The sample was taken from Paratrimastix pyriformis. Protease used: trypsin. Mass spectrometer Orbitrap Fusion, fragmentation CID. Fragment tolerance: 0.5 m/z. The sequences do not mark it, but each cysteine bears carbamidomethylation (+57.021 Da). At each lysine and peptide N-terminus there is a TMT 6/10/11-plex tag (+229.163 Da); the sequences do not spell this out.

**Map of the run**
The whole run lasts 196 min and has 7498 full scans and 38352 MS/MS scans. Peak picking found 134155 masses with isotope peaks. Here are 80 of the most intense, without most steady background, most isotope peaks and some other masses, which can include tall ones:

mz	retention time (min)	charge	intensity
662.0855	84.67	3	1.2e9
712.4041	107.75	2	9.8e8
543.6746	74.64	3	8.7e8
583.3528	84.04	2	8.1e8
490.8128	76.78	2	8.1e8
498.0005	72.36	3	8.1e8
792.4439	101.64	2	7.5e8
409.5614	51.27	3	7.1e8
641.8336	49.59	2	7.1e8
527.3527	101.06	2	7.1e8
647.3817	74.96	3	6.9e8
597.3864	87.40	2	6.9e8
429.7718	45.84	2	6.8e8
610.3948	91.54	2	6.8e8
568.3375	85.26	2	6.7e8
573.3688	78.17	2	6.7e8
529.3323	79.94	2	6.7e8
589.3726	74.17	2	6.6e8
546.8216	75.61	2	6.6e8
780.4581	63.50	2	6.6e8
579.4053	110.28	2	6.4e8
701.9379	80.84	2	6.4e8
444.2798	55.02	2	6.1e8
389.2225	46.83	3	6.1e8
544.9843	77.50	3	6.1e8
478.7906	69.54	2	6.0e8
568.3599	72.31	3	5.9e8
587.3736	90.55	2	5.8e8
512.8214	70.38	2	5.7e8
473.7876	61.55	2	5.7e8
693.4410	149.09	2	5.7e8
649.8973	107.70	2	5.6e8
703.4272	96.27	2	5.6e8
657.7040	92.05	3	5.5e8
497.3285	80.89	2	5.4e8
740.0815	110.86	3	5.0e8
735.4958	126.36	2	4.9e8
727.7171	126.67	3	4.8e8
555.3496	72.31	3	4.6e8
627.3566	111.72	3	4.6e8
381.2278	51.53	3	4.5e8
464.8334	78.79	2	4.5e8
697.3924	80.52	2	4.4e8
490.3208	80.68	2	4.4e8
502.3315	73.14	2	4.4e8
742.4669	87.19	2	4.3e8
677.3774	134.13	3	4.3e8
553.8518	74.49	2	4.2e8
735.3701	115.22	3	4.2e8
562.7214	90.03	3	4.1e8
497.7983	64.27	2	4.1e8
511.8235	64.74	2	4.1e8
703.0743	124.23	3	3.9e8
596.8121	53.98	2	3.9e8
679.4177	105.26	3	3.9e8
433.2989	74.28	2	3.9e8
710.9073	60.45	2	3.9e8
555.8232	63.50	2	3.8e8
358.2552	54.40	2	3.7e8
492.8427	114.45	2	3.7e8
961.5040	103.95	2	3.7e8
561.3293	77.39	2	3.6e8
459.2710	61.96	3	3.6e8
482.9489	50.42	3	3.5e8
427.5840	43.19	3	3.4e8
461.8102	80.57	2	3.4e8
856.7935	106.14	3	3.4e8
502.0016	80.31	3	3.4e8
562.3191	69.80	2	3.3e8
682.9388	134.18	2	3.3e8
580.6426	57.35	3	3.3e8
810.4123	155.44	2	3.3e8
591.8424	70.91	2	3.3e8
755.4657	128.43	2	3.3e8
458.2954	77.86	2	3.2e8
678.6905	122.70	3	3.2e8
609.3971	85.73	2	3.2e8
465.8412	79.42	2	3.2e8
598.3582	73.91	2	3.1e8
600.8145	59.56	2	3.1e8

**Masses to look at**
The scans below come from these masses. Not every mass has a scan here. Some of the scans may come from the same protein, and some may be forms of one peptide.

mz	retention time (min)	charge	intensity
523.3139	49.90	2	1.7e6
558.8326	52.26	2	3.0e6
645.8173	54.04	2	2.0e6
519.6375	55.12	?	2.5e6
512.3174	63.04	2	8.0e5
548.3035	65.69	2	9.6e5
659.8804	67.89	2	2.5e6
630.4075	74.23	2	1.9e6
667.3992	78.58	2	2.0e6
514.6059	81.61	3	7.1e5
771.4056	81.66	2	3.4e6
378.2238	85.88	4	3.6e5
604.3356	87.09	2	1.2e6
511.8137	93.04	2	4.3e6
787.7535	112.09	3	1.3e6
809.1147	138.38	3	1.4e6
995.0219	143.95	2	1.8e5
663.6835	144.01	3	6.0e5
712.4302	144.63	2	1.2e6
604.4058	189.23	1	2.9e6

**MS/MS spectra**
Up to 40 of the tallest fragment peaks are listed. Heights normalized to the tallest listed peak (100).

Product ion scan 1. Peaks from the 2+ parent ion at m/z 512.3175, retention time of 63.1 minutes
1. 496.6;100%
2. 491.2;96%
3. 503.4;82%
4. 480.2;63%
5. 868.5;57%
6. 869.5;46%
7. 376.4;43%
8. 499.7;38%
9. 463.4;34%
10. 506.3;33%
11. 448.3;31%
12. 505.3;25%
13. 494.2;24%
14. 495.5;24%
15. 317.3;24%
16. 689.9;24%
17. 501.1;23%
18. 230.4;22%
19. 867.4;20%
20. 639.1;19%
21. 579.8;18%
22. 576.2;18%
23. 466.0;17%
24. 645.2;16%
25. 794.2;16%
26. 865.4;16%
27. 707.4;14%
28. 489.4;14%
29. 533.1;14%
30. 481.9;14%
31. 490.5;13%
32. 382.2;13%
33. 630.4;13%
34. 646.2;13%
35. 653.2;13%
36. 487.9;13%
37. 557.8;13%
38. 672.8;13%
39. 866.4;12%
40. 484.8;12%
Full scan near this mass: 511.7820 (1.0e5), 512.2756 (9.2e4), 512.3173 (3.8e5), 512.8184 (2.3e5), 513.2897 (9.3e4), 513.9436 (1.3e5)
Top candidate: not identified

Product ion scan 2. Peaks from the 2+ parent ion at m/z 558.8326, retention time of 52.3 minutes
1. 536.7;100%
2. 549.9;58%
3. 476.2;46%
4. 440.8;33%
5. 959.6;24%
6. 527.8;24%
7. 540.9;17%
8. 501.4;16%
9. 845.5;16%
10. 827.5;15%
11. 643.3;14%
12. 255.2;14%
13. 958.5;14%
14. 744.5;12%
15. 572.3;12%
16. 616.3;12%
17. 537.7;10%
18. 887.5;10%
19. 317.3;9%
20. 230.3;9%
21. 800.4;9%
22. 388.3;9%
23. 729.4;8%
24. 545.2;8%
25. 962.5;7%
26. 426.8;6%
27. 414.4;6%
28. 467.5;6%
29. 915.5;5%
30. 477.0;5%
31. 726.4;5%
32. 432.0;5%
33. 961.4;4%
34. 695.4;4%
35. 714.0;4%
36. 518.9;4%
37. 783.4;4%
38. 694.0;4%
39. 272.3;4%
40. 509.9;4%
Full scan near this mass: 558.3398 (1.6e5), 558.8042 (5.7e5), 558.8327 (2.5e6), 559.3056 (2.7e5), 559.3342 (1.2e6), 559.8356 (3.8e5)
Top candidate: SALAATTPR
Match probability: 0.99
Explained peaks:
- 255.2: y2-NH3
- 272.3: y2
- 317.3: b1
- 388.3: b2
- 501.4: b3
- 545.2: y5
- 549.9: parent-H2O^2+
- 572.3: b4
- 616.3: y6
- 643.3: b5
- 726.4: b6-H2O
- 729.4: y7
- 744.5: b6
- 783.4: y8-NH3
- 800.4: y8
- 827.5: b7-H2O
- 845.5: b7

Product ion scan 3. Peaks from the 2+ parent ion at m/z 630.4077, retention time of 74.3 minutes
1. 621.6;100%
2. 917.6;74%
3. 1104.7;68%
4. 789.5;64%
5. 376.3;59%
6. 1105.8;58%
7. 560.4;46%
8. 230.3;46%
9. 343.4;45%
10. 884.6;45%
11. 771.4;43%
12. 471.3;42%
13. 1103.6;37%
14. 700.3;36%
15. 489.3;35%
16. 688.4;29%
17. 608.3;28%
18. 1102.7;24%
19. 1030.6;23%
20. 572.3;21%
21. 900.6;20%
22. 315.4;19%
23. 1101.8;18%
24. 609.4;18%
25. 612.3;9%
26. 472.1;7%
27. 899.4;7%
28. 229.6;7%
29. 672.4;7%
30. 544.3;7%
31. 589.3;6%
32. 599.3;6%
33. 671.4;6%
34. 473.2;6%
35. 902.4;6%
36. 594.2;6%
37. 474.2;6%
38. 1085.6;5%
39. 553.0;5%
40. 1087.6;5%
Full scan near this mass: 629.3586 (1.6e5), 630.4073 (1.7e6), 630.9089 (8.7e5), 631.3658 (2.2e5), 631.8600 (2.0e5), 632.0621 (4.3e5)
Top candidate: LQTQALK
Match probability: 0.99
Explained peaks:
- 315.4: a1
- 343.4: b1
- 376.3: y1
- 471.3: b2
- 472.1: b2 M+1
- 489.3: y2
- 544.3: a3
- 560.4: y3
- 572.3: b3
- 621.6: parent-H2O^2+
- 671.4: y4-NH3
- 672.4: a4
- 688.4: y4
- 700.3: b4
- 771.4: b5
- 789.5: y5
- 884.6: b6
- 899.4: y6-H2O
- 900.6: y6-NH3
- 917.6: y6

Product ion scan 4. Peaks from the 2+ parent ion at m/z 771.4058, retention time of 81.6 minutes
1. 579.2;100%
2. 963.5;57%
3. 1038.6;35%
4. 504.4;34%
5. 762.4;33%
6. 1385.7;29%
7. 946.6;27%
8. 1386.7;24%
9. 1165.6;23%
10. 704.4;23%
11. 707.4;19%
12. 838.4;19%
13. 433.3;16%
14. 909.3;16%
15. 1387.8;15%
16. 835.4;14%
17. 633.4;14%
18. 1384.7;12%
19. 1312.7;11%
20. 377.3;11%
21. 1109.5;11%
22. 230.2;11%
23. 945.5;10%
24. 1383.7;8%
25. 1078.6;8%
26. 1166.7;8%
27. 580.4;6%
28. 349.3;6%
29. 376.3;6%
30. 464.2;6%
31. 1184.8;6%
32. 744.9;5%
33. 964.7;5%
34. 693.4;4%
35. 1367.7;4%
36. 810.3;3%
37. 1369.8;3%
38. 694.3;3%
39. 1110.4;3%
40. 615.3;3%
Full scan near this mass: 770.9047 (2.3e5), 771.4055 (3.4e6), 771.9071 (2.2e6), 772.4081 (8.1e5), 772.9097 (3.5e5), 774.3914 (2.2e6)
Top candidate: FSDQMAEAGK
Match probability: 0.99
Explained peaks:
- 349.3: a1
- 376.3: y1
- 377.3: b1
- 433.3: y2
- 464.2: b2
- 504.4: y3
- 579.2: b3
- 580.4: b3 M+1
- 615.3: y4-H2O
- 633.4: y4
- 704.4: y5
- 707.4: b4
- 762.4: parent-H2O^2+
- 810.3: a5
- 835.4: y6
- 838.4: b5
- 909.3: b6
- 945.5: y7-H2O
- 963.5: y7
- 964.7: y7 M+1
- 1038.6: b7
- 1078.6: y8
- 1109.5: b8
- 1110.4: b8 M+1
- 1165.6: y9

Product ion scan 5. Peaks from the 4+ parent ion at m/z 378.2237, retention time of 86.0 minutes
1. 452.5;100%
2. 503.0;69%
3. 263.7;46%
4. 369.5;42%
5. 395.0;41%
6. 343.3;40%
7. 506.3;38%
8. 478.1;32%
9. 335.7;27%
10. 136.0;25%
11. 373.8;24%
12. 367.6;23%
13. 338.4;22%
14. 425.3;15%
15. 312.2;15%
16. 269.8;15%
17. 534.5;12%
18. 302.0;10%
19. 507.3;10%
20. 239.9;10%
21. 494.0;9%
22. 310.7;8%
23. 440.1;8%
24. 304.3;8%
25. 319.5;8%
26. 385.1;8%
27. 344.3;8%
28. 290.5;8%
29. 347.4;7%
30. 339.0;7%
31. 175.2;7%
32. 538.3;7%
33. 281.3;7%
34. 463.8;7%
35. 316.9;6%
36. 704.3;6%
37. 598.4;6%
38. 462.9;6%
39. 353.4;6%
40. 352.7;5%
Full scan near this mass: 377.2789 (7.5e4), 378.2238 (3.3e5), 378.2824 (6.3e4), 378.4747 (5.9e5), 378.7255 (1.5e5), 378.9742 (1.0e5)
Top candidate: LYTDLHLLHR
Match probability: 0.99
Explained peaks:
- 136.0: imm. Y
- 175.2: y1
- 263.7: y6^3+
- 269.8: y4^2+
- 302.0: y7^3+
- 304.3: b3^2+
- 312.2: y2
- 335.7: y8^3+
- 338.4: y5^2+
- 343.3: b1
- 373.8: parent-H2O^4+
- 395.0: y6^2+
- 425.3: y3
- 452.5: y7^2+
- 478.1: b6-H2O^2+ or a2
- 494.0: y8-H2O^2+
- 503.0: y8^2+
- 506.3: b2
- 507.3: b2 M+1
- 534.5: b7-H2O^2+
- 538.3: y4
- 704.3: b4-H2O

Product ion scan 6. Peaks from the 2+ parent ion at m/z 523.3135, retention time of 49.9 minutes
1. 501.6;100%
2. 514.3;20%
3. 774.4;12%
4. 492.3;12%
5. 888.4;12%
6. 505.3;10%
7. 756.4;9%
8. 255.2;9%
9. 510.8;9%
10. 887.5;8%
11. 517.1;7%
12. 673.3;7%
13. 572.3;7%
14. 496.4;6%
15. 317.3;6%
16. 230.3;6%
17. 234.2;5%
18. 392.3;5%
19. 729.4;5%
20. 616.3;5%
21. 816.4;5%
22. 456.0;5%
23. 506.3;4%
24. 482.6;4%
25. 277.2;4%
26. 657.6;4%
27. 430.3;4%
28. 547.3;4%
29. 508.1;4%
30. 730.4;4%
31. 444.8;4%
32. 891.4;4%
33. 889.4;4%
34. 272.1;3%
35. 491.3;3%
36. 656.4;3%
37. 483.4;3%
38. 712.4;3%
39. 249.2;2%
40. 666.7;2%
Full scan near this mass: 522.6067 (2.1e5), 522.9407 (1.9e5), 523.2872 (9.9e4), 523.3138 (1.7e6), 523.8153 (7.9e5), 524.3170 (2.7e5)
Top candidate: SLAATTPR
Match probability: 0.90
Explained peaks:
- 255.2: y2-NH3
- 272.1: y2
- 317.3: b1
- 430.3: b2
- 483.4: b3-H2O
- 514.3: parent-H2O^2+
- 572.3: b4
- 616.3: y6
- 673.3: b5
- 712.4: y7-NH3
- 729.4: y7
- 756.4: b6-H2O
- 774.4: b6

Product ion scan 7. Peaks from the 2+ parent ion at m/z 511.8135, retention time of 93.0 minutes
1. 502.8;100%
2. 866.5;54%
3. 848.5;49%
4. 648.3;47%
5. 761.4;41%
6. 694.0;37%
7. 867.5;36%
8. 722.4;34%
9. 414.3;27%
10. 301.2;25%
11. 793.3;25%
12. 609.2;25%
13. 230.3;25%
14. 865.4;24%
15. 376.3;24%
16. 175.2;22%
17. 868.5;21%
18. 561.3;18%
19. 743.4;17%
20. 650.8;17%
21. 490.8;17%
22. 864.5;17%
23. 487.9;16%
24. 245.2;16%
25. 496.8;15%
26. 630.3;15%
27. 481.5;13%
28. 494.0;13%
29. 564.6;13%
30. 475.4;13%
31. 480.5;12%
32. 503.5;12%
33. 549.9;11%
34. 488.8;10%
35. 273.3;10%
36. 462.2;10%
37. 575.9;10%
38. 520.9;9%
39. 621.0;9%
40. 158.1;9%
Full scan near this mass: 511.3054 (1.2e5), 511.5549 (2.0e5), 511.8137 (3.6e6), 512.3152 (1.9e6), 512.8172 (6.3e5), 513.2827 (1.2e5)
Top candidate: AFLSLSR
Match probability: 0.98
Explained peaks:
- 158.1: y1-NH3
- 175.2: y1
- 273.3: a1
- 301.2: b1
- 462.2: y4
- 502.8: parent-H2O^2+
- 561.3: b3
- 630.3: b4-H2O
- 648.3: b4
- 722.4: y6
- 743.4: b5-H2O
- 761.4: b5
- 848.5: b6

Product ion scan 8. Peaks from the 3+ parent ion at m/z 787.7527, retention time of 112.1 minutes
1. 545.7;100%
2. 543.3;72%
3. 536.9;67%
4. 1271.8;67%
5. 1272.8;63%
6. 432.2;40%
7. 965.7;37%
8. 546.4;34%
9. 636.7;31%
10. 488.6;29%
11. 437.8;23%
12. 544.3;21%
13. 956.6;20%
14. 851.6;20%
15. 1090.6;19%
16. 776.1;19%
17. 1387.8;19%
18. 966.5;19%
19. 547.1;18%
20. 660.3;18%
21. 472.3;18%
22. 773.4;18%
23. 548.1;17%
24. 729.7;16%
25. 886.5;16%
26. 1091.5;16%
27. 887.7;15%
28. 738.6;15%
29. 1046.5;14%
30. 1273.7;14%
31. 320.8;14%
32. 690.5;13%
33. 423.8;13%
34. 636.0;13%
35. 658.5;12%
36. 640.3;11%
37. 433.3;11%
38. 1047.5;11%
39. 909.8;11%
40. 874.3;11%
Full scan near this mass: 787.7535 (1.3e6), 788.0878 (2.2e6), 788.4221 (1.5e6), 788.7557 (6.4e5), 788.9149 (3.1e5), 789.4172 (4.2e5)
Top candidate: ELAPPHTDPQCLLLDGVTR
Match probability: 0.99
Explained peaks:
- 320.8: b4^2+
- 432.2: y4
- 433.3: y4 M+1
- 437.8: b6^2+
- 472.3: b2
- 488.6: b7^2+
- 543.3: b3
- 544.3: b3 M+1
- 545.7: b8^2+
- 636.7: y11^2+
- 640.3: b4
- 658.5: b10^2+
- 660.3: y6
- 738.6: b11^2+
- 773.4: y7
- 851.6: b13^2+
- 874.3: b6
- 886.5: y8
- 909.8: y16^2+
- 956.6: b15-H2O^2+
- 965.7: b15^2+
- 1046.5: y9
- 1047.5: y9 M+1
- 1090.6: b8
- 1091.5: b8 M+1
- 1271.8: y11
- 1272.8: y11 M+1

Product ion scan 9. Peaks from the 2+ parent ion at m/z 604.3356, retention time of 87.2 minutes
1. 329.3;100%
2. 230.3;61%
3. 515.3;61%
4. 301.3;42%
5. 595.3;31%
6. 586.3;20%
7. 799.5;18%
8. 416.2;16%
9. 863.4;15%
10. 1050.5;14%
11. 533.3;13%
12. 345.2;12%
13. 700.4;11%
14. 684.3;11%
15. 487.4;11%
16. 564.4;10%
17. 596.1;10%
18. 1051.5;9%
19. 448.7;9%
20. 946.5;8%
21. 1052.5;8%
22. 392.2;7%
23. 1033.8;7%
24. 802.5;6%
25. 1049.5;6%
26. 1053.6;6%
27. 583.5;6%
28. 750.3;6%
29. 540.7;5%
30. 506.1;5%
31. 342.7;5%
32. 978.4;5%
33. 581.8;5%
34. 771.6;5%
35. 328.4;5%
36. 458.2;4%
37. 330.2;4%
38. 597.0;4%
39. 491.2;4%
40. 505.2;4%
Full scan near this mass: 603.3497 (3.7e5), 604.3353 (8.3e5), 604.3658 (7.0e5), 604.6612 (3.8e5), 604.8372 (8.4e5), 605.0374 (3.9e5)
Top candidate: DIQNVFSR
Match probability: 0.98
Explained peaks:
- 345.2: b1
- 392.2: y3-NH3
- 458.2: b2
- 491.2: y4-NH3
- 586.3: b3
- 595.3: parent-H2O^2+
- 700.4: b4
- 750.3: y6
- 771.6: a5
- 799.5: b5
- 863.4: y7
- 946.5: b6
- 1033.8: b7

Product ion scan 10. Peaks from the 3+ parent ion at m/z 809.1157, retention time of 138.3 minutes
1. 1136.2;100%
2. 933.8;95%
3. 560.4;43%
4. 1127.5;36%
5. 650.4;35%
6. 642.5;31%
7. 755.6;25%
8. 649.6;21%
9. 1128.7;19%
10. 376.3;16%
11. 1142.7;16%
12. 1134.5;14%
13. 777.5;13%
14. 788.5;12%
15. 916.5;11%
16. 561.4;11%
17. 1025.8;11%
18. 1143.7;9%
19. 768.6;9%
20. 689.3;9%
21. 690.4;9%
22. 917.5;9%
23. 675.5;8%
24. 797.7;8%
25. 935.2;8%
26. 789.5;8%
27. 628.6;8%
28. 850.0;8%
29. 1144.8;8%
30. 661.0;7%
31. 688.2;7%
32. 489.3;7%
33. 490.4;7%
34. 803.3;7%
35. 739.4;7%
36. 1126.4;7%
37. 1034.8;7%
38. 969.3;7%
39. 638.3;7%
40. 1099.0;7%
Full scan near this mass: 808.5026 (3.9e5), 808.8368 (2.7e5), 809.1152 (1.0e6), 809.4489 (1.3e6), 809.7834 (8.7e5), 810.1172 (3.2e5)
Top candidate: GFGFINFDRPEGALDALK
Match probability: 0.99
Explained peaks:
- 376.3: y1
- 489.3: y2
- 560.4: y3
- 561.4: y3 M+1
- 638.3: b4
- 642.5: b9^2+
- 650.4: y10^2+
- 675.5: y4
- 755.6: b11^2+
- 788.5: y5
- 803.3: parent-H2O^3+
- 916.5: y7
- 933.8: b15^2+
- 969.3: b16^2+
- 1025.8: b17^2+
- 1127.5: b8
- 1128.7: b8 M+1
- 1142.7: y9
- 1143.7: y9 M+1

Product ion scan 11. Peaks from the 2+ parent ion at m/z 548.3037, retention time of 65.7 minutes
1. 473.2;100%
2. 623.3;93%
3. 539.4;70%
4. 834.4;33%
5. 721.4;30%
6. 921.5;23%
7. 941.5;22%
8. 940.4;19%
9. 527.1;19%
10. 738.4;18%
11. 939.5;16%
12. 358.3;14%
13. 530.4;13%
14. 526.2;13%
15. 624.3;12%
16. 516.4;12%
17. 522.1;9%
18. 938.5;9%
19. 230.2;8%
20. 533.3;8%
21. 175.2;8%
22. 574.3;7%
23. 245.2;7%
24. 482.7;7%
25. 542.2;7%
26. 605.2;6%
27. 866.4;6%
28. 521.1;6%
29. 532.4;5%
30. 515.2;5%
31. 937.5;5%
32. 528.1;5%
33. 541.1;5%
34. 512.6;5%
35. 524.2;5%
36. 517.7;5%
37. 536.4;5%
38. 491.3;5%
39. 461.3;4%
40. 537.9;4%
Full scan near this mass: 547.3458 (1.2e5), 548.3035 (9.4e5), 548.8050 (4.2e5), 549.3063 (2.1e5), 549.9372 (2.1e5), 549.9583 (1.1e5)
Top candidate: QDTFLSR
Match probability: 0.99
Explained peaks:
- 175.2: y1
- 245.2: y2-NH3
- 358.3: b1
- 473.2: b2
- 539.4: parent-H2O^2+
- 574.3: b3
- 623.3: y5
- 624.3: y5 M+1
- 721.4: b4
- 738.4: y6
- 834.4: b5
- 921.5: b6

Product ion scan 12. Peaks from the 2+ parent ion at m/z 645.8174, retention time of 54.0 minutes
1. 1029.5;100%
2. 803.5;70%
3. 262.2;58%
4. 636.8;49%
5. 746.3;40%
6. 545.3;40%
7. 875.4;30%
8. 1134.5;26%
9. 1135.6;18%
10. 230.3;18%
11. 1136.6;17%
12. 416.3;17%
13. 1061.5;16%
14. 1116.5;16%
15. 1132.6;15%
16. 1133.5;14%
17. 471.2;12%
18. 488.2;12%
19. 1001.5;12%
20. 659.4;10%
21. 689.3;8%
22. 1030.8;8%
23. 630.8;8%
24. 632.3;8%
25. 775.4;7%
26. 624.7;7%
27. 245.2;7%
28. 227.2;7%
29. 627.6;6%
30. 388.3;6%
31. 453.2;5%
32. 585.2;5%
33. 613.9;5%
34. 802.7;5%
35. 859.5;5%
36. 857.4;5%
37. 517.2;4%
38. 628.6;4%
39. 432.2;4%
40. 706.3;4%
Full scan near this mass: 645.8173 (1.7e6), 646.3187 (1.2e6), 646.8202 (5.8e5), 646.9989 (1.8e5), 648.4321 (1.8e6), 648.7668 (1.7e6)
Top candidate: WESGNPESR
Match probability: 0.99
Explained peaks:
- 262.2: y2
- 388.3: a1
- 416.3: b1
- 471.2: y4-NH3
- 488.2: y4
- 517.2: a2
- 545.3: b2
- 585.2: y5-NH3
- 632.3: b3
- 636.8: parent-H2O^2+
- 659.4: y6
- 689.3: b4
- 746.3: y7
- 775.4: a5
- 803.5: b5
- 857.4: y8-H2O
- 875.4: y8
- 1001.5: a7
- 1029.5: b7
- 1116.5: b8

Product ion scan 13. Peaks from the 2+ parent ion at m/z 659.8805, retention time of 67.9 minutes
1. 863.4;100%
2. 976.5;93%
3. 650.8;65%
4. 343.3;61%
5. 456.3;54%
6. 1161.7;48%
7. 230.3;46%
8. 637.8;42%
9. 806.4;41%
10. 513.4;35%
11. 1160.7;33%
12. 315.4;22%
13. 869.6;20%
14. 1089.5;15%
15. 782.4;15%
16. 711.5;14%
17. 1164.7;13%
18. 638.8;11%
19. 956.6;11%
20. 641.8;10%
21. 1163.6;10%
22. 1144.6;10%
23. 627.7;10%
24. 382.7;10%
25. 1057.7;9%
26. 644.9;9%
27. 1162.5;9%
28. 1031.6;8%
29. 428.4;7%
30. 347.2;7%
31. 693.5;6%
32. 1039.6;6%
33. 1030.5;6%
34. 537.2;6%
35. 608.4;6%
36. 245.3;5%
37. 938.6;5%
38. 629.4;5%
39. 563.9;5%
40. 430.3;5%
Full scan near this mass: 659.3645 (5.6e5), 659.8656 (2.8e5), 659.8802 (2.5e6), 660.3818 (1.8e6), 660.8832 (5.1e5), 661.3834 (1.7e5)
Top candidate: LLGPTASSTSR
Match probability: 0.99
Explained peaks:
- 245.3: y2-NH3
- 315.4: a1
- 343.3: b1
- 428.4: a2
- 456.3: b2
- 513.4: b3
- 537.2: y5
- 608.4: y6
- 650.8: parent-H2O^2+
- 693.5: b5-H2O
- 711.5: b5
- 782.4: b6
- 806.4: y8
- 863.4: y9
- 869.6: b7
- 938.6: b8-H2O
- 956.6: b8
- 976.5: y10
- 1039.6: b9-H2O
- 1057.7: b9
- 1144.6: b10

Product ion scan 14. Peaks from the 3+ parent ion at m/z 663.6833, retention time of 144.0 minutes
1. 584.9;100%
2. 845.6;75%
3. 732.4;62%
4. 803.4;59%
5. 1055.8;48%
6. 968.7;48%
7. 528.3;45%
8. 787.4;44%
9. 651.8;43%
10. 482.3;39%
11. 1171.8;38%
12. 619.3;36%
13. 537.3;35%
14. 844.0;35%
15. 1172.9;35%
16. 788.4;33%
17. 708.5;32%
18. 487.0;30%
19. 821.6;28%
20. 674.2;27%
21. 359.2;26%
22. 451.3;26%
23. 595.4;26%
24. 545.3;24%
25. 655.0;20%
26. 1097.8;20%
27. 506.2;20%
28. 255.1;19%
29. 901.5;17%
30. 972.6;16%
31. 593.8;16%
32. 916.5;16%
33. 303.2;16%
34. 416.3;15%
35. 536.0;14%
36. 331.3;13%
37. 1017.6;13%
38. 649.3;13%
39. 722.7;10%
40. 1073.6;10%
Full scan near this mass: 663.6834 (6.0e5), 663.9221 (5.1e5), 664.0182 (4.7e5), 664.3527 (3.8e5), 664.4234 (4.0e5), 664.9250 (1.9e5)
Top candidate: SLDDQLATLEEELQR
Match probability: 0.99
Explained peaks:
- 303.2: y2
- 416.3: y3
- 451.3: b6^2+
- 487.0: b7^2+
- 528.3: b8-H2O^2+ or y4-NH3
- 537.3: b8^2+
- 545.3: y4 or b3
- 584.9: b9-H2O^2+
- 593.8: b9^2+
- 649.3: b10-H2O^2+
- 674.2: y5
- 722.7: y12^2+ or b11^2+
- 787.4: b12^2+
- 803.4: y6
- 844.0: b13^2+
- 901.5: b6
- 916.5: y7
- 972.6: b7
- 1017.6: y8
- 1073.6: b8

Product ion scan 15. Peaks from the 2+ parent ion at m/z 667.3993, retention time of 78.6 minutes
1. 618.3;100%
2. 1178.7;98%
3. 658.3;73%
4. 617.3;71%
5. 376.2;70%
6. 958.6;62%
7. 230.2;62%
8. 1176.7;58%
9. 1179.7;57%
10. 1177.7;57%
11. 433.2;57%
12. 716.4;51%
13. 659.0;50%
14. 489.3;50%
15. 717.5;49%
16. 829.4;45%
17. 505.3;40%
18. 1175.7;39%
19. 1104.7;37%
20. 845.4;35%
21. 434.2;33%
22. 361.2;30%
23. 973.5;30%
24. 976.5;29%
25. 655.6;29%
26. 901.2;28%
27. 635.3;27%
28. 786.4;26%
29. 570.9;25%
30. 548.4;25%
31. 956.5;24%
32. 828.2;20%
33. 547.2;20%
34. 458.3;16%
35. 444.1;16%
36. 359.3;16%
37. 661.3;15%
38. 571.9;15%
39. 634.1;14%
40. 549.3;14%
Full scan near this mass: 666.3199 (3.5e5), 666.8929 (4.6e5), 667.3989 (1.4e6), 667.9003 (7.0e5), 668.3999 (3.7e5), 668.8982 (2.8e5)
Top candidate: MQQVIEK
Match probability: 0.99
Explained peaks:
- 359.3: y4^2+ or y1-NH3
- 361.2: b1
- 376.2: y1
- 489.3: b2
- 505.3: y2
- 617.3: b3
- 618.3: y3
- 658.3: parent-H2O^2+
- 716.4: b4
- 717.5: y4
- 829.4: b5
- 845.4: y5
- 956.5: y6-NH3
- 958.6: b6
- 973.5: y6

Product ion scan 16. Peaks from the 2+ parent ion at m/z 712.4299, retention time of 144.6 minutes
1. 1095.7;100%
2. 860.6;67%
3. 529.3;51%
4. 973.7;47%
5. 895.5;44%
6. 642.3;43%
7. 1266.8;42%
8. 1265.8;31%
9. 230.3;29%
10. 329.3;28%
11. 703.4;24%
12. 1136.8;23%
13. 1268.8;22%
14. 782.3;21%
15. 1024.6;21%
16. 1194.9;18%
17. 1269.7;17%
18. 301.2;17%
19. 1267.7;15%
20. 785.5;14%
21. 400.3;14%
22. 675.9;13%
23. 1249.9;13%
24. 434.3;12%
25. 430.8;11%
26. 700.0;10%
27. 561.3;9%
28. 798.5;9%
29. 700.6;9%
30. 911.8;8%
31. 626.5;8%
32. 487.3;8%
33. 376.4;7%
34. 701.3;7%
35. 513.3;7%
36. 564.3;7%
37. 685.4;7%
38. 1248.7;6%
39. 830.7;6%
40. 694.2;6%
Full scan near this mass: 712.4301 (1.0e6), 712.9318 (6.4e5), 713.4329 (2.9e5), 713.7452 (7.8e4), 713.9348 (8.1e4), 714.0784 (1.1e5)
Top candidate: VAELAFIYLR
Match probability: 0.99
Explained peaks:
- 301.2: a1
- 329.3: b1
- 400.3: b2
- 434.3: y3-NH3
- 513.3: y8^2+
- 529.3: b3
- 564.3: y4
- 642.3: b4
- 685.4: a5
- 694.2: y5-NH3
- 703.4: parent-H2O^2+
- 782.3: y6
- 860.6: b6
- 895.5: y7
- 973.7: b7
- 1024.6: y8
- 1095.7: y9
- 1136.8: b8
- 1249.9: b9

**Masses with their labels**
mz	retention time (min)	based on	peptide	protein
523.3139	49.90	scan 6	SLAATTPR	Uncharacterized protein (A0ABQ8UPR7)
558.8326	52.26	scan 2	SALAATTPR	Uncharacterized protein (A0ABQ8UPR7)
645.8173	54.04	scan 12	WESGNPESR	Autophagy-related protein 3 (A0ABQ8UB48)
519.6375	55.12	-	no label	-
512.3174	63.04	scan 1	no label	-
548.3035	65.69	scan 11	QDTFLSR	RRM domain-containing protein (A0ABQ8UGX7)
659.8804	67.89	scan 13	LLGPTASSTSR	Uncharacterized protein (A0ABQ8UPR7)
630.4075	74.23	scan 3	LQTQALK	RRM domain-containing protein (A0ABQ8UGX7)
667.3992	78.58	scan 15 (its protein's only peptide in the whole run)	MQQVIEK	R3H domain protein (A0ABQ8UMC2) (rests on one peptide)
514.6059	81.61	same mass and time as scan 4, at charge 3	FSDQMAEAGK	Autophagy-related protein 3 (A0ABQ8UB48)
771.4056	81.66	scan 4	FSDQMAEAGK	Autophagy-related protein 3 (A0ABQ8UB48)
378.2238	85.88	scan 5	LYTDLHLLHR	Microtubule-associated protein (A0ABQ8UH79)
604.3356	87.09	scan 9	DIQNVFSR	Microtubule-associated protein (A0ABQ8UH79)
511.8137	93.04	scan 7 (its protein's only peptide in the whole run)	AFLSLSR	Uncharacterized protein (A0ABQ8UAB3) (rests on one peptide)
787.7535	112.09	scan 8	ELAPPHTDPQCLLLDGVTR	RRM domain-containing protein (A0ABQ8UGX7)
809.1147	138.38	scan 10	GFGFINFDRPEGALDALK	RRM domain-containing protein (A0ABQ8UGX7)
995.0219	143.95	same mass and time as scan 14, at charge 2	SLDDQLATLEEELQR	Microtubule-associated protein (A0ABQ8UH79)
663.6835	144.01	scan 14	SLDDQLATLEEELQR	Microtubule-associated protein (A0ABQ8UH79)
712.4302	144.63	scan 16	VAELAFIYLR	DOCK family protein (A0ABQ8UEL1)
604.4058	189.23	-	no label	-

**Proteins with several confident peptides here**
- Scans 2, 6 and 13: 3 peptides of Uncharacterized protein (PAPYR_3680, A0ABQ8UPR7). These scans cover residues 304-314, 371-378 and 395-403 of its 754 residues.
- Scans 3, 8, 10 and 11: 4 peptides of RRM domain-containing protein (PAPYR_8140, A0ABQ8UGX7). These scans cover residues 377-409 and 1317-1334 of its 1544 residues.
- Scans 4 and 12: 2 peptides of Autophagy-related protein 3 (PAPYR_10356, A0ABQ8UB48). These scans cover residues 52-60 and 300-309 of its 342 residues.
- Scans 5, 9 and 14: 3 peptides of Microtubule-associated protein (PAPYR_7982, A0ABQ8UH79). These scans cover residues 75-82, 155-164 and 257-271 of its 700 residues.